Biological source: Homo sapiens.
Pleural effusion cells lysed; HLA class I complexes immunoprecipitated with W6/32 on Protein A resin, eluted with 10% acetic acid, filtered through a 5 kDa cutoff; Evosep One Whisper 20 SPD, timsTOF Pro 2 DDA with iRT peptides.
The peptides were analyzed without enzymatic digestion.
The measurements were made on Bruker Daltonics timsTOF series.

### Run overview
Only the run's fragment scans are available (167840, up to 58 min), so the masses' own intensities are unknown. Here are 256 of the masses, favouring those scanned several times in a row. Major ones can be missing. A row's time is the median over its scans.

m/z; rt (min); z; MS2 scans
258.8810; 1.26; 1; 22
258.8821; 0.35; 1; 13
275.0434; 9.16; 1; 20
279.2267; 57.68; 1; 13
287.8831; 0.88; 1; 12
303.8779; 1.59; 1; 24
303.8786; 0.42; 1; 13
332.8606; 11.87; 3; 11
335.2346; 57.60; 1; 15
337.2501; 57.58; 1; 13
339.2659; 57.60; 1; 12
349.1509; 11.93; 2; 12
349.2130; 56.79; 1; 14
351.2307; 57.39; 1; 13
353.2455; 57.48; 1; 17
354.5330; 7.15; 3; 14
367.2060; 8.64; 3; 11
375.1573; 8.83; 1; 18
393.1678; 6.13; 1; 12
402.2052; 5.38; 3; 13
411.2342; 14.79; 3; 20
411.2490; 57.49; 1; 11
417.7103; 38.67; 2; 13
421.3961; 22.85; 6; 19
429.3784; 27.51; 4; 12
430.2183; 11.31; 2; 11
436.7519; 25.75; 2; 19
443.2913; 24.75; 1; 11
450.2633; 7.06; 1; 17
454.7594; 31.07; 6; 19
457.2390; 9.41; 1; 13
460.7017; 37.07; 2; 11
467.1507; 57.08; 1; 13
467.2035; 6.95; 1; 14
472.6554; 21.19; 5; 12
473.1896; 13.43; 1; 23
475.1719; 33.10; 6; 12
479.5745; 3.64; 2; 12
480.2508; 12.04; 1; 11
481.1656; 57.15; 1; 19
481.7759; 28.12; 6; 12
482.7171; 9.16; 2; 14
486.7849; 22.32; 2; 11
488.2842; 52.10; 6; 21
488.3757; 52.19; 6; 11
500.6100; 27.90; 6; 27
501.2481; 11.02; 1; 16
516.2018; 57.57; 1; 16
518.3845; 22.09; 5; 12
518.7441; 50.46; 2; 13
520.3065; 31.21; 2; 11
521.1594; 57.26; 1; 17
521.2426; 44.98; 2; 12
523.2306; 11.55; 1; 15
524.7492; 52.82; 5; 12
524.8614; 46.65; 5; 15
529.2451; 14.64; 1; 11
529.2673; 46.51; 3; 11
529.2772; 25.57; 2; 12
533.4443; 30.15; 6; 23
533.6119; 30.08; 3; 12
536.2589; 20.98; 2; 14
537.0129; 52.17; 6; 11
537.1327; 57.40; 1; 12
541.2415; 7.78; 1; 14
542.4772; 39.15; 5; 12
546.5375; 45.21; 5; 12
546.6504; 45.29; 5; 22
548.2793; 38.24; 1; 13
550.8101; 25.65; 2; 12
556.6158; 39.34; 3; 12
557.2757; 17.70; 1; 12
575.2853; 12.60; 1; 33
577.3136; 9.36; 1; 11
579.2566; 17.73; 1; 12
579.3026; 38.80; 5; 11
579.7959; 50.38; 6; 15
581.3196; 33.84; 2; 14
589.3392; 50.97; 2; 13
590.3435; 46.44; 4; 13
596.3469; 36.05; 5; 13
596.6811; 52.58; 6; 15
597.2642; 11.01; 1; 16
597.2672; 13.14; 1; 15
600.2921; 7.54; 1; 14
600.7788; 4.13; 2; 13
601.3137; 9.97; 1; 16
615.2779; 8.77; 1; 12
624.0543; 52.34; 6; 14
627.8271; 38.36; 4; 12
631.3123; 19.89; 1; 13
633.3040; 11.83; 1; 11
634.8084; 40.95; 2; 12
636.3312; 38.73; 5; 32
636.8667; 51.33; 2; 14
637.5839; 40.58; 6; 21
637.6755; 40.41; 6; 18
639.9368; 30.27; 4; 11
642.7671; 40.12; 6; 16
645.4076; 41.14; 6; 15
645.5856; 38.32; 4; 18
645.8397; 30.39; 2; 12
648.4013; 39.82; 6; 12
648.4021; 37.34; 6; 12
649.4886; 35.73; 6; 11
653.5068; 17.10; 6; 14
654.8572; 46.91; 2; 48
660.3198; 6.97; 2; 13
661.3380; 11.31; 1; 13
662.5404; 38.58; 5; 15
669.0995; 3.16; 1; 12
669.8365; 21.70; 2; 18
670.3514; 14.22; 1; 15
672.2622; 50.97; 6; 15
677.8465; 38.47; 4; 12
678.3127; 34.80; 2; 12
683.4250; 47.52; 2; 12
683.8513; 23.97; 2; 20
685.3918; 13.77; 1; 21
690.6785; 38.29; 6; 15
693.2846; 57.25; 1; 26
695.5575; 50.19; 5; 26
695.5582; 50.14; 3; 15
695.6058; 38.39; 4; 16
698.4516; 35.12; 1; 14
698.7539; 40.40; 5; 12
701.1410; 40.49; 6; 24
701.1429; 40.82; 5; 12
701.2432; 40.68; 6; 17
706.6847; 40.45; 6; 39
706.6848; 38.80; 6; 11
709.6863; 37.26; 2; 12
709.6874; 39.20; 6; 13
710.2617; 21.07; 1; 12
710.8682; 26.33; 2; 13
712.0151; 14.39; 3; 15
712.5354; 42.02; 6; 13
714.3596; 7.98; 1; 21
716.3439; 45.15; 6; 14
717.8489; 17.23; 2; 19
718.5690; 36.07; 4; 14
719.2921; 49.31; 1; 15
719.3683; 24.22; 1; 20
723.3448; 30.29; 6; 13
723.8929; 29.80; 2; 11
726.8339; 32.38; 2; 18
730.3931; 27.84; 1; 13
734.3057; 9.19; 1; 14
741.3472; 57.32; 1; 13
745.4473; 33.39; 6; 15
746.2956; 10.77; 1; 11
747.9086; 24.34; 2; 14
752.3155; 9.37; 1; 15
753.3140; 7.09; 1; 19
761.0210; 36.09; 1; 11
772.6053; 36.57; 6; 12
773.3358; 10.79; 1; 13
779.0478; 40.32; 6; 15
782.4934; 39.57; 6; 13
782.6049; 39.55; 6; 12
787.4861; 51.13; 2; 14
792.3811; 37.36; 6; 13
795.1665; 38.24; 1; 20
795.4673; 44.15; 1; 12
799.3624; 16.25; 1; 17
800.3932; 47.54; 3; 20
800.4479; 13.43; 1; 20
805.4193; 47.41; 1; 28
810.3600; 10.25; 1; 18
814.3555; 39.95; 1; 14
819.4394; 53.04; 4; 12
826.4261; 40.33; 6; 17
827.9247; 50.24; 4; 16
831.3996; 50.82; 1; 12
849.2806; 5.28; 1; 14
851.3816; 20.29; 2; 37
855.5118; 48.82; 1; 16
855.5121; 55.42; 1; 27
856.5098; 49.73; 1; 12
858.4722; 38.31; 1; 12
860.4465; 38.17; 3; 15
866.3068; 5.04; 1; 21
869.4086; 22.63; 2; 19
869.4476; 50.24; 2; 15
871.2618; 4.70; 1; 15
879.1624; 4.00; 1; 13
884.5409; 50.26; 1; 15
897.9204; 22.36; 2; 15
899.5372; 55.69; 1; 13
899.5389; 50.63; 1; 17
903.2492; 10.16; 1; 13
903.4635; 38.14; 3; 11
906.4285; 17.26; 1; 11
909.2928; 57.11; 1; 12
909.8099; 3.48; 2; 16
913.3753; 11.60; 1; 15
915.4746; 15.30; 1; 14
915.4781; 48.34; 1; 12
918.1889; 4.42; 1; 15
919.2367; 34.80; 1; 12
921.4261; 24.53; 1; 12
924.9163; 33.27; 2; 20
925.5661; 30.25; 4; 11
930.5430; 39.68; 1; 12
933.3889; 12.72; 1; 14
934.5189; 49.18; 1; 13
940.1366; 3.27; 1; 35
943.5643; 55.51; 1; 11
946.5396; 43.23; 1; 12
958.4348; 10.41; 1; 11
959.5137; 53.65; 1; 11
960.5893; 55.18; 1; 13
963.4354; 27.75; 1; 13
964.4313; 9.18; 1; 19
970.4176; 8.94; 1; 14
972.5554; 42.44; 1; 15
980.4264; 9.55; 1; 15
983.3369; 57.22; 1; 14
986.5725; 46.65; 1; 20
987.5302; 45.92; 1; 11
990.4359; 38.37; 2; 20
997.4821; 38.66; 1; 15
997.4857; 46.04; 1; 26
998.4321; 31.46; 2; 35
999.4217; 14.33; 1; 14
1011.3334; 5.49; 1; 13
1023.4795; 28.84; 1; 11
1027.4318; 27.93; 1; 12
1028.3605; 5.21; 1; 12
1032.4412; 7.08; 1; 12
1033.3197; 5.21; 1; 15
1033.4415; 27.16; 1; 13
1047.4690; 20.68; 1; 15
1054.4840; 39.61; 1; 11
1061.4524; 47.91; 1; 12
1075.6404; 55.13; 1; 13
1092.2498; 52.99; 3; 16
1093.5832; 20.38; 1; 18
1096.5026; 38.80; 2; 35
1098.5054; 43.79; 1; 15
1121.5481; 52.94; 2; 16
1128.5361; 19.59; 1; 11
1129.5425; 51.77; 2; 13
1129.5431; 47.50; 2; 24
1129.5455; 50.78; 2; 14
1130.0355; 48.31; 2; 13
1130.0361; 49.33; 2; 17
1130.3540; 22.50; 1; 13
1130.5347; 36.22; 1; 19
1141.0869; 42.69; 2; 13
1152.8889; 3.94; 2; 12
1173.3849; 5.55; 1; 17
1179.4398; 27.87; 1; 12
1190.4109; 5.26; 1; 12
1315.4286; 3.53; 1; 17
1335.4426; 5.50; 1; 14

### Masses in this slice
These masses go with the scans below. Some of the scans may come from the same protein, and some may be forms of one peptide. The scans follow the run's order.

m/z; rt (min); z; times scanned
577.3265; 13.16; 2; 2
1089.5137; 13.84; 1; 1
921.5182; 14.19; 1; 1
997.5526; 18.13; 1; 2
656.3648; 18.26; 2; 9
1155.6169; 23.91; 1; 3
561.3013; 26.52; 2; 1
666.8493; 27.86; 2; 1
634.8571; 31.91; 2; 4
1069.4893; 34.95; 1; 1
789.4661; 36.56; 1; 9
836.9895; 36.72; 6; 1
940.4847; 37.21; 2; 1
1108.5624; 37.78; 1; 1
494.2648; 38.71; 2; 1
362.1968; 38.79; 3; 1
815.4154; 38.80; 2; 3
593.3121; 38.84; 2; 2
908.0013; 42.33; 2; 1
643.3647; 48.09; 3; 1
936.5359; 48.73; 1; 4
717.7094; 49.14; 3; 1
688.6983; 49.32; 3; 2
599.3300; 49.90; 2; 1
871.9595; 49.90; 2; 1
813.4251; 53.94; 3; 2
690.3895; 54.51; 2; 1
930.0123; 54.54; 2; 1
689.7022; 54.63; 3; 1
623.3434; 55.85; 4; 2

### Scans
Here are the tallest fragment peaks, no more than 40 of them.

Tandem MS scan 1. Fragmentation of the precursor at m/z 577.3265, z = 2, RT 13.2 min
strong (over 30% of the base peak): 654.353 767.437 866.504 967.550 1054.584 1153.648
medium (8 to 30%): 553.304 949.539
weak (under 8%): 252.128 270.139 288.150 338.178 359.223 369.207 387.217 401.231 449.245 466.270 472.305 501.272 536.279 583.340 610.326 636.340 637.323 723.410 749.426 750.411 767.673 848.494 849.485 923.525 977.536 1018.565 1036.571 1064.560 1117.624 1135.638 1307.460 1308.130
Peaks accounted for: y_2 = 338.178 | y_3 = 466.270 | y_4 = 553.304 | y_5 = 654.353 | y_6 = 767.437 | y_7 = 866.504 | y_8 = 967.550 | y_9 = 1054.584 | b_3 = 288.150 | b_4 = 387.217 | y_3-NH3 = 449.245 | y_4-NH3 = 536.279 | y_5-H2O = 636.340 | y_5-NH3 = 637.323 | y_6-H2O = 749.426 | y_6-NH3 = 750.411 | y_7-H2O = 848.494 | y_7-NH3 = 849.485 | y_8-H2O = 949.539 | y_9-H2O = 1036.571 | b_3-H2O = 270.139 | b_4-H2O = 369.207 | b_6-H2O = 583.340 | a_4 = 359.223 | parent = 1153.648 | internal STVL = 401.231
First choice: VSTVLTSKYR
Match confidence: near certain

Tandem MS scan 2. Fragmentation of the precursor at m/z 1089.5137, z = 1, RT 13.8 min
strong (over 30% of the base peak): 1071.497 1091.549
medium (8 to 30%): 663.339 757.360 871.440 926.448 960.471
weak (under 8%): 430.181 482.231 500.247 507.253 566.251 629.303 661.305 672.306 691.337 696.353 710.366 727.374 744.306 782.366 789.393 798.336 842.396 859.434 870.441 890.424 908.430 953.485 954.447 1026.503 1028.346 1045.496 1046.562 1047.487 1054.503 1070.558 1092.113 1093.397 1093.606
Peaks accounted for: y_6 = 696.353 | y_7 = 859.434 | y_8 = 960.471 | b_4 = 507.253 | b_5 = 663.339 | b_8 = 908.430 | y_5-NH3 = 566.251 | y_7-NH3 = 842.396 | b_7-H2O = 789.393 | b_8-H2O = 890.424 | parent-H2O = 1071.497
First choice: ETYIRSGTY
Match confidence: near certain

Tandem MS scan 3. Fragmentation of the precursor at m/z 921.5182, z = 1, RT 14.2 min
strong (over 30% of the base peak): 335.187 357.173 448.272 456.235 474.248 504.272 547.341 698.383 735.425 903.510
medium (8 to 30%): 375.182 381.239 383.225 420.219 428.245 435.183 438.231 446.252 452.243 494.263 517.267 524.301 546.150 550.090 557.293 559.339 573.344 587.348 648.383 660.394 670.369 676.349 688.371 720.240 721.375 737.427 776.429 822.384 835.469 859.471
Peaks accounted for: y_3 = 335.187 | y_4 = 448.272 | y_5 = 547.341 | y_6 = 648.383 | y_7 = 735.425 | b_4 = 375.182 | b_5 = 474.248 | b_7 = 688.371 | b_4-H2O = 357.173 | b_5-H2O = 456.235 | b_7-H2O = 670.369 | a_5 = 446.252 | parent-H2O = 903.510
First choice: SVSTVLTSK
Match confidence: near certain

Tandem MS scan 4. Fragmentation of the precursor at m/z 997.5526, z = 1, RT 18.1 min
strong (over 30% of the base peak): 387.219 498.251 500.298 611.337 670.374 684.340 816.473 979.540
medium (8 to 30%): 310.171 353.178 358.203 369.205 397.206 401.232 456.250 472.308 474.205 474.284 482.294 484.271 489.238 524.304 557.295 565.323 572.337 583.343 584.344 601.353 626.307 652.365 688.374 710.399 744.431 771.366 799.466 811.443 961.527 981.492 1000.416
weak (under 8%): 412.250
Against scan 1, the neutral mass is about 156.09 Da lighter. Shared peaks include that scan's b_4. Shifted by that mass: that scan's y_3 to 310.171 (y_2 here), y_4 to 397.206 (y_3 here), y_5 to 498.251 (y_4 here), y_6 to 611.337 (y_5 here), y_7 to 710.399 (y_6 here).
Peaks accounted for: y_2 = 310.171 | y_3 = 397.206 | y_4 = 498.251 | y_5 = 611.337 | y_6 = 710.399 | y_7 = 811.443 | b_4 = 387.219 | b_5 = 500.298 | b_6 = 601.353 | b_7 = 688.374 | b_8 = 816.473 | b_4-H2O = 369.205 | b_5-H2O = 482.294 | b_6-H2O = 583.343 | b_7-H2O = 670.374 | b_8-NH3 = 799.466 | a_5 = 472.308 | parent-H2O = 979.540 | internal STVL = 401.232
First choice: VSTVLTSKY
Match confidence: near certain

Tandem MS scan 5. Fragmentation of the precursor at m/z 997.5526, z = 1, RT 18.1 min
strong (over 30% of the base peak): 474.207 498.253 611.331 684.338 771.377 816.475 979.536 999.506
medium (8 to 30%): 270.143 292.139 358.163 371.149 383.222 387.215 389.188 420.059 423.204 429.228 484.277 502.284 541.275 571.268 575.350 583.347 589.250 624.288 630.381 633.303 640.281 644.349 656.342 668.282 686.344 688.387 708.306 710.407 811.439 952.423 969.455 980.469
Same precursor as scan 4 and at about the same time. Shared peaks include that scan's b_4, b_7, b_8, y_4, y_5, y_6 and y_7.
Peaks accounted for: y_4 = 498.253 | y_5 = 611.331 | y_6 = 710.407 | y_7 = 811.439 | b_4 = 387.215 | b_7 = 688.387 | b_8 = 816.475 | b_6-H2O = 583.347 | parent-H2O = 979.536
First choice: VSTVLTSKY
Match confidence: near certain

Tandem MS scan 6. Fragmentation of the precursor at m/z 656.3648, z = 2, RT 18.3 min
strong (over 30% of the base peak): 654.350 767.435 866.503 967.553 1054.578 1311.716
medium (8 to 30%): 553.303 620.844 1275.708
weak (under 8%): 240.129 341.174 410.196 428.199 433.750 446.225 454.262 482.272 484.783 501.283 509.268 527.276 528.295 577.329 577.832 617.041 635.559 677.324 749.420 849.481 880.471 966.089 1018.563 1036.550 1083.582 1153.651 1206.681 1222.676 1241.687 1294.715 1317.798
Against scan 1, the neutral mass is about 158.08 Da heavier. The peaks in common include scan 1's y_4, y_5, y_6, y_7, y_8 and y_9. Moved by the same mass: scan 1's b_3 to 446.225 (b_5 here).
Peaks accounted for: y_4 = 553.303 | y_5 = 654.350 | y_6 = 767.435 | y_7 = 866.503 | y_7++ = 433.750 | y_8 = 967.553 | y_9 = 1054.578 | y_10 = 1153.651 | y_10++ = 577.329 | y_11++ = 620.844 | b_5 = 446.225 | y_6-H2O = 749.420 | y_7-NH3 = 849.481 | y_9-H2O = 1036.550 | y_11-H2O = 1222.676 | b_3-H2O = 240.129 | b_6-H2O = 527.276 | parent = 1311.716
First choice: ASVSTVLTSKYR
Match confidence: near certain

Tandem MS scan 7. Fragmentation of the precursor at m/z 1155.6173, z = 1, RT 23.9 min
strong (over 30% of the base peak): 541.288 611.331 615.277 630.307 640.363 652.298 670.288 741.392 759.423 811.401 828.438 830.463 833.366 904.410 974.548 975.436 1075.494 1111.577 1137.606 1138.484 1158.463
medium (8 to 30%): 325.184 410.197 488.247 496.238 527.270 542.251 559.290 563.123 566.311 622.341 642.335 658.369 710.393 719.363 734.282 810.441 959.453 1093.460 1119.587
Compared with scan 4, this peptide measures about 158.06 Da heavier. Recurring here: that scan's y_5 and y_6. Shifted by that mass: scan 4's b_5 to 658.369 (b_7 here), b_6 to 759.423 (b_8 here), b_8 to 974.548 (b_10 here).
Peaks accounted for: y_5 = 611.331 | y_6 = 710.393 | b_7 = 658.369 | b_8 = 759.423 | b_10 = 974.548 | b_6-H2O = 527.270 | b_7-H2O = 640.363 | b_8-H2O = 741.392 | b_9-H2O = 828.438 | parent-H2O = 1137.606
First choice: ASVSTVLTSKY
Match confidence: near certain
Apparently also in the isolation window: EESPVQYAAY/1 at m/z 1156.51, with y_5 = 615.277 | b_6 = 670.288 | b_7 = 833.366 | b_9 = 975.436

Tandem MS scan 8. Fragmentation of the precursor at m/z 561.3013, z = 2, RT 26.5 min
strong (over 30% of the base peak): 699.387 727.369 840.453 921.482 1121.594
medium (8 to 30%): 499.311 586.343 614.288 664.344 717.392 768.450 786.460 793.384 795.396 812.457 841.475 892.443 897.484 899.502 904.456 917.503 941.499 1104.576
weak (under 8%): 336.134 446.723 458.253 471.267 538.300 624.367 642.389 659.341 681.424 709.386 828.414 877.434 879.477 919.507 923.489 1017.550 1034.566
Peaks accounted for: y_2 = 336.134 | y_5 = 664.344 | y_6 = 793.384 | y_7 = 921.482 | y_8 = 1034.566 | b_4 = 458.253 | b_5 = 586.343 | b_7 = 786.460 | b_8 = 917.503 | y_7-NH3 = 904.456 | y_8-NH3 = 1017.550 | b_6-H2O = 681.424 | b_7-H2O = 768.450 | b_8-H2O = 899.502 | parent = 1121.594 | internal IKEK = 499.311
First choice: SIKEKISMW
Match confidence: near certain
Apparently also in the isolation window: DVRENIITY/2 at m/z 561.79, with b_5 = 614.288 | b_6 = 727.369 | b_7 = 840.453 | b_8 = 941.499

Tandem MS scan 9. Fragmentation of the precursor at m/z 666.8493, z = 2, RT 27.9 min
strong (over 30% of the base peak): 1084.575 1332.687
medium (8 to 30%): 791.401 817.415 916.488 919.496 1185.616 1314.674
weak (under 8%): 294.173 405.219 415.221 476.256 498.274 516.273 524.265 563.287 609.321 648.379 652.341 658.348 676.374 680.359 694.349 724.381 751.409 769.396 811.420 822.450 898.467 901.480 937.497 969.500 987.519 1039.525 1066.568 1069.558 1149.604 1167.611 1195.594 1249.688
Peaks accounted for: y_2 = 294.173 | y_5 = 609.321 | y_6 = 680.359 | y_7 = 817.415 | y_8 = 916.488 | y_9 = 987.519 | y_10 = 1084.575 | y_11 = 1185.616 | b_5 = 516.273 | b_7 = 724.381 | b_8 = 811.420 | b_10 = 1039.525 | b_11 = 1167.611 | y_8-H2O = 898.467 | y_9-H2O = 969.500 | y_10-H2O = 1066.568 | b_5-H2O = 498.274 | b_11-H2O = 1149.604 | parent-NH3++ = 658.348 | parent = 1332.687 | internal PAVH = 405.219 | internal PAVHA = 476.256 | internal PAVHAS = 563.287
First choice: FTPAVHASLDKF
Match confidence: near certain

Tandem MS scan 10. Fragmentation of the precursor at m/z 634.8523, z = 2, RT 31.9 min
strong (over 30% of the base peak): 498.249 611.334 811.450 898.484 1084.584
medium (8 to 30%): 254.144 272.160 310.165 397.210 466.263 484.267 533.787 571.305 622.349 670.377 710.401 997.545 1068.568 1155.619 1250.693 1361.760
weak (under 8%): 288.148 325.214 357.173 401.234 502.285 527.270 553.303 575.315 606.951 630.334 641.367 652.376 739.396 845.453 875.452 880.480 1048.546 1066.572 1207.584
Against scan 4, the neutral mass is about 271.14 Da heavier. Shared peaks include scan 4's y_3, y_4, y_5, y_6 and y_7.
Peaks accounted for: y_3 = 397.210 | y_4 = 498.249 | y_5 = 611.334 | y_6 = 710.401 | y_7 = 811.450 | y_8 = 898.484 | y_9 = 997.545 | y_10 = 1084.584 | y_11 = 1155.619 | b_3 = 272.160 | y_8-H2O = 880.480 | y_10-H2O = 1066.572 | y_10-H2O++ = 533.787 | b_3-H2O = 254.144 | internal VST = 288.148 | internal STVL = 401.234
First choice: LASVSTVLTSKY
Match confidence: near certain

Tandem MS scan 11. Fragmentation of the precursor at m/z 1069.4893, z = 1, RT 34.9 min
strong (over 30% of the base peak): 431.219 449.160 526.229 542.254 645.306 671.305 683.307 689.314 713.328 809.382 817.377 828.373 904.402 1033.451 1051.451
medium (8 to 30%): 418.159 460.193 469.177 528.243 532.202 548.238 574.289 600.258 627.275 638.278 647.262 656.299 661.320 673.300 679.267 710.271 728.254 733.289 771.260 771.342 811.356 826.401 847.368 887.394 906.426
Peaks accounted for: y_4 = 528.243 | y_5 = 656.299 | y_6 = 713.328 | y_7 = 826.401 | b_5 = 542.254 | b_6 = 689.314 | b_7 = 817.377 | b_8 = 904.402 | y_5-H2O = 638.278 | y_7-NH3 = 809.382 | b_6-H2O = 671.305 | b_8-NH3 = 887.394 | a_6 = 661.320
First choice: NEIGQFQSF
Match confidence: near certain

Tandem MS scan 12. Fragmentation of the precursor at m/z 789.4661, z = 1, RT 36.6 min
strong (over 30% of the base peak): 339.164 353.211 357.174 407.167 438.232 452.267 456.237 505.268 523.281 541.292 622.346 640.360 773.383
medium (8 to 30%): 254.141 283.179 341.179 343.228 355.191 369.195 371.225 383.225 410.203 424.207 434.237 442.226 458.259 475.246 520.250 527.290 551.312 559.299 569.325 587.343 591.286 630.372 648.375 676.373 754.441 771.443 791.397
Peaks accounted for: y_7 = 676.373 | b_4 = 371.225 | b_5 = 458.259 | b_6 = 559.299 | y_6-H2O = 587.343 | b_4-H2O = 353.211 | b_6-H2O = 541.292 | b_7-H2O = 640.360 | a_4 = 343.228 | parent-H2O = 771.443
First choice: LASVSTVL
Match confidence: very likely

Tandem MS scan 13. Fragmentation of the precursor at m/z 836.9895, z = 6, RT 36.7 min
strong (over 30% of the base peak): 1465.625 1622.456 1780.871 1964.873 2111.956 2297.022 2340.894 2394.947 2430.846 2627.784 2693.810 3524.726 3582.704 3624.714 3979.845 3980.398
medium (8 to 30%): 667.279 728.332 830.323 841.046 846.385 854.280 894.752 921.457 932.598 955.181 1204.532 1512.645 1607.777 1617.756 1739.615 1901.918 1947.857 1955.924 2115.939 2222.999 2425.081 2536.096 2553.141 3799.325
Peaks accounted for: no assignments
First choice: no reliable match

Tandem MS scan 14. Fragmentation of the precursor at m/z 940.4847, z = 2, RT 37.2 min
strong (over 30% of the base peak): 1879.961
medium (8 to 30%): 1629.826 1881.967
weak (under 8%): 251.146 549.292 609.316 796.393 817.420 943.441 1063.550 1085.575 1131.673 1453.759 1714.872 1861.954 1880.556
Relative to scan 9, this peptide measures about 547.27 Da heavier. Recurring here: scan 9's y_5 and y_7. Shifted by that mass: scan 9's b_5 to 1063.550 (b_10 here), b_11 to 1714.872 (b_16 here).
Peaks accounted for: y_5 = 609.316 | y_7 = 817.420 | y_15 = 1629.826 | b_2 = 251.146 | b_7 = 796.393 | b_10 = 1063.550 | b_16 = 1714.872 | b_14-H2O = 1453.759 | parent = 1879.961
First choice: HLPAEFTPAVHASLDKF
Match confidence: very likely

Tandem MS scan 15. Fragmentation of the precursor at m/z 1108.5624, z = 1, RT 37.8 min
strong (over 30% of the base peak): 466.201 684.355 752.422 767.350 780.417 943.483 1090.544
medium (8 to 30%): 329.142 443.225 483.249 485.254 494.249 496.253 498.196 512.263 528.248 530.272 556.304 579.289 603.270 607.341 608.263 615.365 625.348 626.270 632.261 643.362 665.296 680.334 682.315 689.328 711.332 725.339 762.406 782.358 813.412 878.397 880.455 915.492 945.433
Peaks accounted for: y_2 = 329.142 | y_3 = 466.201 | y_4 = 579.289 | y_5 = 680.334 | y_6 = 767.350 | y_7 = 880.455 | b_5 = 530.272 | b_6 = 643.362 | b_7 = 780.417 | b_8 = 943.483 | b_5-H2O = 512.263 | b_6-H2O = 625.348 | b_7-H2O = 762.406 | a_6 = 615.365 | a_7 = 752.422 | a_8 = 915.492 | parent-H2O = 1090.544
First choice: EVISTLHYF
Match confidence: near certain

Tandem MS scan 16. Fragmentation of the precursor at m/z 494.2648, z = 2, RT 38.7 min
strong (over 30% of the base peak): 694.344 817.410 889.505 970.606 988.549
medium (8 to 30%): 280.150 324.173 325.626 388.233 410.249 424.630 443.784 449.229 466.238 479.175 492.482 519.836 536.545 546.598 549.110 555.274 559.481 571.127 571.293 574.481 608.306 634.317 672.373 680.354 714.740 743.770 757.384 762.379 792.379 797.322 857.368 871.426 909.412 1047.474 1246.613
Against scan 9, this peptide measures about 345.17 Da lighter. Recurring here: scan 9's y_6 and y_7. Shifted by that mass: scan 9's b_10 to 694.344 (b_7 here).
Peaks accounted for: y_6 = 680.354 | y_7 = 817.410 | b_5 = 466.238 | b_7 = 694.344
First choice: AVHASLDKF
Match confidence: near certain

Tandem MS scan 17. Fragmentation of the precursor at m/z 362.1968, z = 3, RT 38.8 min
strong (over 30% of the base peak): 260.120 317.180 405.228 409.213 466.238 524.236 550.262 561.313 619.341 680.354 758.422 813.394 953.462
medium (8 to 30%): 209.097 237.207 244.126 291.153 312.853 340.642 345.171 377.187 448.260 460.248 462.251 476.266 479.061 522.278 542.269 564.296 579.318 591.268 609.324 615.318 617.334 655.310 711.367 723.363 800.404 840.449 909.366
Relative to scan 9, this peptide measures about 248.12 Da lighter. Recurring here: scan 9's y_5 and y_6. Shifted by that mass: that scan's b_7 to 476.266 (b_5 here).
Peaks accounted for: y_3 = 409.213 | y_4 = 522.278 | y_5 = 609.324 | y_6 = 680.354 | b_4 = 405.228 | b_5 = 476.266 | b_9++ = 460.248 | y_7-NH3 = 800.404 | a_5 = 448.260
First choice: PAVHASLDKF
Match confidence: near certain

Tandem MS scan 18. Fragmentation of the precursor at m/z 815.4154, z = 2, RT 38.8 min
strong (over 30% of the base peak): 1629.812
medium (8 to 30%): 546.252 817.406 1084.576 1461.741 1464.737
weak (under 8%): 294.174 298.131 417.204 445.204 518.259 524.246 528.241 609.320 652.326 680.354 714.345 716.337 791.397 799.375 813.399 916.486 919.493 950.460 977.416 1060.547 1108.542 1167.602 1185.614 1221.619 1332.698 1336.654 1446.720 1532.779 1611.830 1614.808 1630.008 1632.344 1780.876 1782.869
Relative to scan 14, the neutral mass is about 250.14 Da lighter. Shared peaks include scan 14's y_5 and y_7. Moved by the same mass: scan 14's b_7 to 546.252 (b_5 here), b_10 to 813.399 (b_8 here), b_16 to 1464.737 (b_14 here).
Peaks accounted for: y_2 = 294.174 | y_5 = 609.320 | y_6 = 680.354 | y_7 = 817.406 | y_8 = 916.486 | y_10 = 1084.576 | y_11 = 1185.614 | y_12 = 1332.698 | y_13 = 1461.741 | y_14 = 1532.779 | b_3 = 298.131 | b_4 = 445.204 | b_5 = 546.252 | b_7 = 714.345 | b_8 = 813.399 | b_9 = 950.460 | b_11 = 1108.542 | b_12 = 1221.619 | b_13 = 1336.654 | b_14 = 1464.737 | y_7-H2O = 799.375 | y_11-H2O = 1167.602 | b_5-H2O = 528.241 | b_14-H2O = 1446.720 | a_4 = 417.204 | a_5 = 518.259 | parent = 1629.812
First choice: PAEFTPAVHASLDKF
Match confidence: near certain

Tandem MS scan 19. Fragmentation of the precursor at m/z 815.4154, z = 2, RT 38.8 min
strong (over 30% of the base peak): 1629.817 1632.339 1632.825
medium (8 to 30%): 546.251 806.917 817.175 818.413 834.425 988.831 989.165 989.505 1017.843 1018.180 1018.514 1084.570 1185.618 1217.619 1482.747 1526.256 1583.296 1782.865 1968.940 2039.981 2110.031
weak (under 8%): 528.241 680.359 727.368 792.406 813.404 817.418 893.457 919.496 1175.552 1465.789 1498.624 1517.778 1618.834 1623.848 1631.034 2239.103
Same precursor as scan 18 and at about the same time. Shared peaks include scan 18's b_5, b_8, y_6, y_7, y_10 and y_11.
Peaks accounted for: y_6 = 680.359 | y_7 = 817.418 | y_10 = 1084.570 | y_11 = 1185.618 | b_5 = 546.251 | b_8 = 813.404 | b_5-H2O = 528.241 | parent = 1629.817
First choice: PAEFTPAVHASLDKF
Match confidence: very likely

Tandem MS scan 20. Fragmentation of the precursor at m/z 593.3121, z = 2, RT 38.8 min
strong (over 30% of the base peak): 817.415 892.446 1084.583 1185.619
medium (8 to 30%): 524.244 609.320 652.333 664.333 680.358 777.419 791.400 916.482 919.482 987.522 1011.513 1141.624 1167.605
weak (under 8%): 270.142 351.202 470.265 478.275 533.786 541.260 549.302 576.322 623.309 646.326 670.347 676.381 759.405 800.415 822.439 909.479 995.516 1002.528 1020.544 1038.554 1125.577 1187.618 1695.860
Relative to scan 9, the neutral mass is about 147.07 Da lighter. Shared peaks include that scan's y_5, y_6, y_7, y_8, y_9 and y_10. Shifted by that mass: scan 9's b_8 to 664.333 (b_7 here), b_10 to 892.446 (b_9 here), b_11 to 1020.544 (b_10 here).
Peaks accounted for: y_5 = 609.320 | y_6 = 680.358 | y_7 = 817.415 | y_8 = 916.482 | y_9 = 987.522 | y_10 = 1084.583 | b_3 = 270.142 | b_7 = 664.333 | b_8 = 777.419 | b_9 = 892.446 | b_10 = 1020.544 | y_10-H2O++ = 533.786 | b_4-H2O = 351.202 | b_7-H2O = 646.326 | b_8-H2O = 759.405 | b_10-H2O = 1002.528 | parent = 1185.619
First choice: TPAVHASLDKF
Match confidence: near certain

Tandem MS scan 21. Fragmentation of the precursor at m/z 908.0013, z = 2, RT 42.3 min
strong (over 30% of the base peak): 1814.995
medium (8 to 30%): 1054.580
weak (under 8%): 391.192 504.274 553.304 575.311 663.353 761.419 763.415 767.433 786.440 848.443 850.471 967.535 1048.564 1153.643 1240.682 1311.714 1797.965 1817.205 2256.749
Compared with scan 6, the neutral mass is about 503.27 Da heavier. The peaks in common include scan 6's y_4, y_6, y_8, y_9 and y_10.
Peaks accounted for: y_4 = 553.304 | y_6 = 767.433 | y_8 = 967.535 | y_9 = 1054.580 | y_10 = 1153.643 | y_11 = 1240.682 | y_12 = 1311.714 | y_14++ = 786.440 | y_15++ = 850.471 | b_3 = 391.192 | b_4 = 504.274 | b_5 = 575.311 | b_7 = 761.419 | b_8 = 848.443 | b_10 = 1048.564 | parent = 1814.995
First choice: DKFLASVSTVLTSKYR
Match confidence: near certain

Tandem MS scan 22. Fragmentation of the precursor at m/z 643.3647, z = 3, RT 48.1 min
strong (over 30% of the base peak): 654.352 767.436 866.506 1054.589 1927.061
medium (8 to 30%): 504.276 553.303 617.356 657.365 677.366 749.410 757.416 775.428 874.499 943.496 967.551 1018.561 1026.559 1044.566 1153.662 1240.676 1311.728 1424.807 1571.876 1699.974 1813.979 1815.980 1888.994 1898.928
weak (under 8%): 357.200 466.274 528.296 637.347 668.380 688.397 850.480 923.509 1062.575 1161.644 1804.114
Compared with scan 21, the neutral mass is about 113.08 Da heavier. The peaks in common include that scan's y_4, y_6, y_8, y_9, y_10, y_11, y_12 and y_15++. Moved by the same mass: that scan's b_3 to 504.276 (b_4 here), b_4 to 617.356 (b_5 here), b_5 to 688.397 (b_6 here), b_7 to 874.499 (b_8 here), b_10 to 1161.644 (b_11 here).
Peaks accounted for: y_3 = 466.274 | y_4 = 553.303 | y_5 = 654.352 | y_6 = 767.436 | y_7 = 866.506 | y_8 = 967.551 | y_9 = 1054.589 | y_10 = 1153.662 | y_11 = 1240.676 | y_12 = 1311.728 | y_13 = 1424.807 | y_14 = 1571.876 | y_15 = 1699.974 | y_15++ = 850.480 | b_4 = 504.276 | b_5 = 617.356 | b_6 = 688.397 | b_7 = 775.428 | b_8 = 874.499 | b_10 = 1062.575 | b_11 = 1161.644 | y_6-H2O = 749.410 | b_7-H2O = 757.416 | b_9-H2O = 943.496 | b_10-H2O = 1044.566 | parent-H2O+++ = 637.347
First choice: LDKFLASVSTVLTSKYR
Match confidence: near certain

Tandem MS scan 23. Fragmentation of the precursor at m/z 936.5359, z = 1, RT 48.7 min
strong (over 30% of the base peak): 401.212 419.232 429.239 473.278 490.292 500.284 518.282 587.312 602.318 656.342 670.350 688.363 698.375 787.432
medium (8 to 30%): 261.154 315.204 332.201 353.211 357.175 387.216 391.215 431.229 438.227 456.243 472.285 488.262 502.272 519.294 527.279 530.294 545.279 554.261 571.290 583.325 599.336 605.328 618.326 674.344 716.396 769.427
Peaks accounted for: b_2 = 261.154 | b_3 = 332.201 | b_4 = 419.232 | b_5 = 518.282 | b_6 = 605.328 | b_4-H2O = 401.212 | b_5-H2O = 500.284 | b_6-H2O = 587.312 | b_7-H2O = 688.363 | b_8-H2O = 787.432 | b_5 M+1 = 519.294
First choice: FLASVSTVL
Match confidence: near certain

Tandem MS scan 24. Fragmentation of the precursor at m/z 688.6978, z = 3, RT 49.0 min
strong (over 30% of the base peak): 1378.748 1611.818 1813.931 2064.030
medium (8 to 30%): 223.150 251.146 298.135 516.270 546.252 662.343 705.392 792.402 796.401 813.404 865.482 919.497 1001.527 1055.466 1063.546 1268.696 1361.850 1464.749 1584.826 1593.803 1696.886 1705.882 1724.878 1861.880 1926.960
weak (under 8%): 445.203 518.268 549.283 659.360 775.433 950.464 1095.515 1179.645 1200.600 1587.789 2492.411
Relative to scan 14, the neutral mass is about 184.12 Da heavier. Shared peaks include that scan's b_2, b_7 and b_10. Moved by the same mass: that scan's y_7 to 1001.527 (y_9 here), y_15 to 1813.931 (y_17 here).
Peaks accounted for: y_9 = 1001.527 | y_12 = 1268.696 | y_17 = 1813.931 | b_2 = 251.146 | b_7 = 796.401 | b_10 = 1063.546 | b_11 = 1200.600 | y_7-H2O = 775.433 | b_16-H2O = 1696.886 | a_2 = 223.150 | internal PAE = 298.135 | internal PAEF = 445.203 | internal PAEFT = 546.252
First choice: HLPAEFTPAVHASLDKFLA
Match confidence: very likely

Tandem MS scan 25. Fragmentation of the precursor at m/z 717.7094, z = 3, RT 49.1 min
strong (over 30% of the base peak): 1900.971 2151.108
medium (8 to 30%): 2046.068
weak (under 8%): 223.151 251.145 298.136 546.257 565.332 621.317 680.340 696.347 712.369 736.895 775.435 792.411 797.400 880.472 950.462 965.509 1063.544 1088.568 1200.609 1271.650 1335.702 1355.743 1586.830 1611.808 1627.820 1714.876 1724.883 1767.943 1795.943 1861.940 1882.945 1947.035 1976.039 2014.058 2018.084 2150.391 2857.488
Relative to scan 24, the neutral mass is about 87.03 Da heavier. Shared peaks include scan 24's b_2, b_10 and b_11. Shifted by that mass: scan 24's y_9 to 1088.568 (y_10 here), y_12 to 1355.743 (y_13 here), y_17 to 1900.971 (y_18 here).
Peaks accounted for: y_5 = 565.332 | y_8 = 880.472 | y_10 = 1088.568 | y_13 = 1355.743 | y_18 = 1900.971 | y_19 = 2014.058 | b_2 = 251.145 | b_10 = 1063.544 | b_11 = 1200.609 | b_12 = 1271.650 | b_16 = 1714.876 | b_17 = 1861.940 | b_19 = 2046.068 | y_7-H2O = 775.435 | y_12-NH3++ = 621.317 | y_18-H2O = 1882.945 | a_2 = 223.151 | a_19 = 2018.084 | parent = 2151.108 | internal PAE = 298.136 | internal PAEFT = 546.257
First choice: HLPAEFTPAVHASLDKFLAS
Match confidence: near certain

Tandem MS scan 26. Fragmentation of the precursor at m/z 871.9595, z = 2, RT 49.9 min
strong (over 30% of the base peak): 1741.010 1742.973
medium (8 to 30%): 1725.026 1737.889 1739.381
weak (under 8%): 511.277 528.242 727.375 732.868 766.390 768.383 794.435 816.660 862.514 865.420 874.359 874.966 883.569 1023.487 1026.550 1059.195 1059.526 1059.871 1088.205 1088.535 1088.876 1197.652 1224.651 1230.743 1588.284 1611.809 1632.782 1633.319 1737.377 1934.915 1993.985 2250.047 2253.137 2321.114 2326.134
Peaks accounted for: y_11 = 1197.652 | b_10++ = 511.277 | b_14++ = 732.868 | b_15 = 1611.809 | b_5-H2O = 528.242
First choice: PAEFTPAVHASLDKFL
Match confidence: likely

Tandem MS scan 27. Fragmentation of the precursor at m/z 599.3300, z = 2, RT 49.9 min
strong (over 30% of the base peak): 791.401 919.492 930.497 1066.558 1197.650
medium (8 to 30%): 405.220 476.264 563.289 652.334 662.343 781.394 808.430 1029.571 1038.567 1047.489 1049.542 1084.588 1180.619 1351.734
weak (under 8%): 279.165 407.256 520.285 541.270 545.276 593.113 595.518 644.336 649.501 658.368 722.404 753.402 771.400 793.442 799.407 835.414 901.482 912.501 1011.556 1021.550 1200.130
Compared with scan 17, the neutral mass is about 113.08 Da heavier. Shared peaks include scan 17's b_4 and b_5. Shifted by that mass: scan 17's y_5 to 722.404 (y_6 here), y_6 to 793.442 (y_7 here).
Peaks accounted for: y_2 = 279.165 | y_3 = 407.256 | y_6 = 722.404 | y_7 = 793.442 | y_8 = 930.497 | y_9 = 1029.571 | b_4 = 405.220 | b_5 = 476.264 | b_6 = 563.289 | b_8 = 791.401 | b_9 = 919.492 | b_10 = 1066.558 | y_8-H2O = 912.501 | y_9-H2O = 1011.556 | b_6-H2O = 545.276 | b_7-H2O = 658.368 | b_9-H2O = 901.482 | b_10-NH3 = 1049.542 | a_10 = 1038.567 | parent = 1197.650
First choice: PAVHASLDKFL
Match confidence: near certain

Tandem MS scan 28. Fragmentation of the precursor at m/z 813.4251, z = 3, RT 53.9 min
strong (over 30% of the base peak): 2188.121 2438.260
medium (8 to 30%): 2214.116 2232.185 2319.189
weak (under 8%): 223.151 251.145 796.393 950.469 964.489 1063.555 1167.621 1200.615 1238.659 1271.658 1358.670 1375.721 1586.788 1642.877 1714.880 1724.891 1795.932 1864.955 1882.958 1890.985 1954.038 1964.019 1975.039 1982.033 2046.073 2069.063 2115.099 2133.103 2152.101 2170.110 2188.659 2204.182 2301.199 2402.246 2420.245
Against scan 25, this peptide measures about 287.15 Da heavier. The peaks in common include scan 25's b_2, b_10, b_11, b_12, b_16 and b_19. Shifted by that mass: scan 25's y_8 to 1167.621 (y_11 here), y_10 to 1375.721 (y_13 here), y_13 to 1642.877 (y_16 here), y_18 to 2188.121 (y_21 here), y_19 to 2301.199 (y_22 here).
Peaks accounted for: y_11 = 1167.621 | y_12 = 1238.659 | y_13 = 1375.721 | y_16 = 1642.877 | y_18 = 1890.985 | y_21 = 2188.121 | y_22 = 2301.199 | b_2 = 251.145 | b_7 = 796.393 | b_9 = 964.489 | b_10 = 1063.555 | b_11 = 1200.615 | b_12 = 1271.658 | b_13 = 1358.670 | b_15 = 1586.788 | b_16 = 1714.880 | b_18 = 1975.039 | b_19 = 2046.073 | b_20 = 2133.103 | b_21 = 2232.185 | b_22 = 2319.189 | y_9-NH3 = 950.469 | y_21-H2O = 2170.110 | b_20-H2O = 2115.099 | a_2 = 223.151 | a_21 = 2204.182 | parent = 2438.260
First choice: HLPAEFTPAVHASLDKFLASVST
Match confidence: near certain

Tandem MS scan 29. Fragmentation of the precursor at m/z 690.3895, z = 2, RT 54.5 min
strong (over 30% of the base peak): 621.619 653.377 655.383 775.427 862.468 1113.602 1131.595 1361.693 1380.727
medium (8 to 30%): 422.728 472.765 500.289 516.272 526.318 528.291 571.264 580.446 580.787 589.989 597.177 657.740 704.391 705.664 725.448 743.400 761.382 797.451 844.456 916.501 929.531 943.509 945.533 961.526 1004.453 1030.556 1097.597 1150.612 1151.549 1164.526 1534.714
Against scan 23, the neutral mass is about 443.24 Da heavier. Moved by the same mass: that scan's b_2 to 704.391 (b_6 here), b_3 to 775.427 (b_7 here), b_4 to 862.468 (b_8 here), b_5 to 961.526 (b_9 here).
Peaks accounted for: b_6 = 704.391 | b_7 = 775.427 | b_8 = 862.468 | b_9 = 961.526 | y_5-H2O = 500.289 | b_8-H2O = 844.456 | b_8-H2O++ = 422.728 | b_9-H2O = 943.509 | b_9-NH3++ = 472.765 | b_10-H2O = 1030.556 | b_10-NH3++ = 516.272 | b_11-H2O = 1131.595
First choice: SLDKFLASVSTVL
Match confidence: very likely

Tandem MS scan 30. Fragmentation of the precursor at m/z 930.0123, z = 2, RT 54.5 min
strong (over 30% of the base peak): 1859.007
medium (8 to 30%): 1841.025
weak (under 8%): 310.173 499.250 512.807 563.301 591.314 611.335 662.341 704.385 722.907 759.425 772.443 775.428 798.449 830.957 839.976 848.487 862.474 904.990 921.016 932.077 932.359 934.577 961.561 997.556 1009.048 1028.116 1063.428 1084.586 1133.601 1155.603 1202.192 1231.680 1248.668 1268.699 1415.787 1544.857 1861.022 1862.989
Relative to scan 29, the neutral mass is about 479.25 Da heavier. Recurring here: that scan's b_6, b_7 and b_8.
Peaks accounted for: y_2 = 310.173 | y_5 = 611.335 | y_9 = 997.556 | y_10 = 1084.586 | y_11 = 1155.603 | y_12 = 1268.699 | y_13 = 1415.787 | y_14++ = 772.443 | b_5 = 591.314 | b_6 = 704.385 | b_7 = 775.428 | b_8 = 862.474 | b_9 = 961.561 | b_12 = 1248.668 | b_12-NH3 = 1231.680 | b_14-H2O++ = 722.907 | b_16-NH3++ = 830.957 | parent-H2O++ = 921.016 | parent = 1859.007
First choice: SLDKFLASVSTVLTSKY
Match confidence: near certain

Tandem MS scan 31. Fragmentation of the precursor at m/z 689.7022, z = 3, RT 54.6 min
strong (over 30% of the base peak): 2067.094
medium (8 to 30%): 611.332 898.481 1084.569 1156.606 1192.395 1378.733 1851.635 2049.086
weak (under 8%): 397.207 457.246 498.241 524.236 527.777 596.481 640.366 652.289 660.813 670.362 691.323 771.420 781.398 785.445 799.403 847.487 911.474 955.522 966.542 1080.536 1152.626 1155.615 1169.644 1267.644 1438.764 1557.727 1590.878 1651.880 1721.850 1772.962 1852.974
Relative to scan 30, this peptide measures about 208.07 Da heavier. The peaks in common include scan 30's y_5, y_10 and y_11. Shifted by that mass: scan 30's b_5 to 799.403 (b_7 here), b_9 to 1169.644 (b_11 here).
Peaks accounted for: y_3 = 397.207 | y_4 = 498.241 | y_5 = 611.332 | y_8 = 898.481 | y_10 = 1084.569 | y_11 = 1155.615 | b_5 = 524.236 | b_7 = 799.403 | b_11 = 1169.644 | b_15++ = 785.445 | b_7-H2O = 781.398 | b_11-NH3 = 1152.626 | b_13-H2O++ = 670.362 | b_14-H2O = 1438.764 | parent = 2067.094
First choice: HASLDKFLASVSTVLTSKY
Match confidence: very likely

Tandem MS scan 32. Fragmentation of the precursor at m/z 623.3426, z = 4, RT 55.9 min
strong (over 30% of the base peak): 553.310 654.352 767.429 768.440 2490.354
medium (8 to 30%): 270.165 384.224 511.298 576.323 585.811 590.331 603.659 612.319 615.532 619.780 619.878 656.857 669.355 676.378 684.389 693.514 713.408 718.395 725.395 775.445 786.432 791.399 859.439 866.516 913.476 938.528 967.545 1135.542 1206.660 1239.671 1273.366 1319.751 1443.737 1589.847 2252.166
Relative to scan 22, the neutral mass is about 562.27 Da heavier. Shared peaks include scan 22's y_4, y_5, y_6, y_7 and y_8.
Peaks accounted for: y_4 = 553.310 | y_5 = 654.352 | y_6 = 767.429 | y_6++ = 384.224 | y_7 = 866.516 | y_8 = 967.545 | y_14++ = 786.432 | b_7 = 676.378 | b_8 = 791.399 | b_11++ = 590.331 | b_13++ = 669.355 | b_21+++ = 718.395 | y_11-NH3++ = 612.319 | b_13-H2O = 1319.751 | parent = 2490.354
First choice: PAVHASLDKFLASVSTVLTSKYR
Match confidence: near certain

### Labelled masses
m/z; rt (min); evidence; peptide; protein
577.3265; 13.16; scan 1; VSTVLTSKYR; HBA1 (or a close relative)
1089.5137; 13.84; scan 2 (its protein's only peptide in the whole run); ETYIRSGTY; CRYZ (rests on one peptide)
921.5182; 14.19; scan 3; SVSTVLTSK; HBA1 (or a close relative)
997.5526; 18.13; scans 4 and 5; VSTVLTSKY; HBA1 (or a close relative)
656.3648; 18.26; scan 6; ASVSTVLTSKYR; HBA1 (or a close relative)
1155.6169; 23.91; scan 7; ASVSTVLTSKY; HBA1 (or a close relative)
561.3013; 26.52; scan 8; SIKEKISMW; SLC35G2
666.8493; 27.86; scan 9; FTPAVHASLDKF; HBA1 (or a close relative)
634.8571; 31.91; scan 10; LASVSTVLTSKY; HBA1 (or a close relative)
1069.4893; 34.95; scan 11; NEIGQFQSF; SLC35G2
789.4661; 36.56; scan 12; LASVSTVL; HBA1 (or a close relative)
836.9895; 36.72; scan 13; not assigned; -
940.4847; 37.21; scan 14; HLPAEFTPAVHASLDKF; HBA1 (or a close relative)
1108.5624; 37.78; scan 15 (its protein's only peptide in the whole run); EVISTLHYF; APPL2 (rests on one peptide)
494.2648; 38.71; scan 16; AVHASLDKF; HBA1 (or a close relative)
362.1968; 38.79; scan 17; PAVHASLDKF; HBA1 (or a close relative)
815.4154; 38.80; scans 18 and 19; PAEFTPAVHASLDKF; HBA1 (or a close relative)
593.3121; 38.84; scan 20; TPAVHASLDKF; HBA1 (or a close relative)
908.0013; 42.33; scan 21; DKFLASVSTVLTSKYR; HBA1 (or a close relative)
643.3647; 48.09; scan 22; LDKFLASVSTVLTSKYR; HBA1 (or a close relative)
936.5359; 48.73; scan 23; FLASVSTVL; HBA1 (or a close relative)
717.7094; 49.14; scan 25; HLPAEFTPAVHASLDKFLAS; HBA1 (or a close relative)
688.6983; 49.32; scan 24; HLPAEFTPAVHASLDKFLA; HBA1 (or a close relative)
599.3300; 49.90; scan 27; PAVHASLDKFL; HBA1 (or a close relative)
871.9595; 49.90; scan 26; PAEFTPAVHASLDKFL (uncertain); HBA1 (or a close relative), if the peptide is right
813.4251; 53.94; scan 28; HLPAEFTPAVHASLDKFLASVST; HBA1 (or a close relative)
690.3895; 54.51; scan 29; SLDKFLASVSTVL; HBA1 (or a close relative)
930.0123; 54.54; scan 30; SLDKFLASVSTVLTSKY; HBA1 (or a close relative)
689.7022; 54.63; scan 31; HASLDKFLASVSTVLTSKY; HBA1 (or a close relative)
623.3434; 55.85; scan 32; PAVHASLDKFLASVSTVLTSKYR; HBA1 (or a close relative)

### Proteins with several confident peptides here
- Scans 1, 3, 4, 5, 6, 7, 9, 10, 12, 14, 16, 17, 18, 19, 20, 21, 22, 23, 24, 25, 27, 28, 29, 30, 31 and 32: 24 peptides of Hemoglobin subunit alpha (HBA1, P69905). These scans cover residues 113-142 of its 142 residues. Scan 26 may belong here too.
- Scans 8 and 11: 2 peptides of Solute carrier family 35 member G2 (SLC35G2, Q8TBE7). These scans cover residues 85-93 and 277-285 of its 412 residues.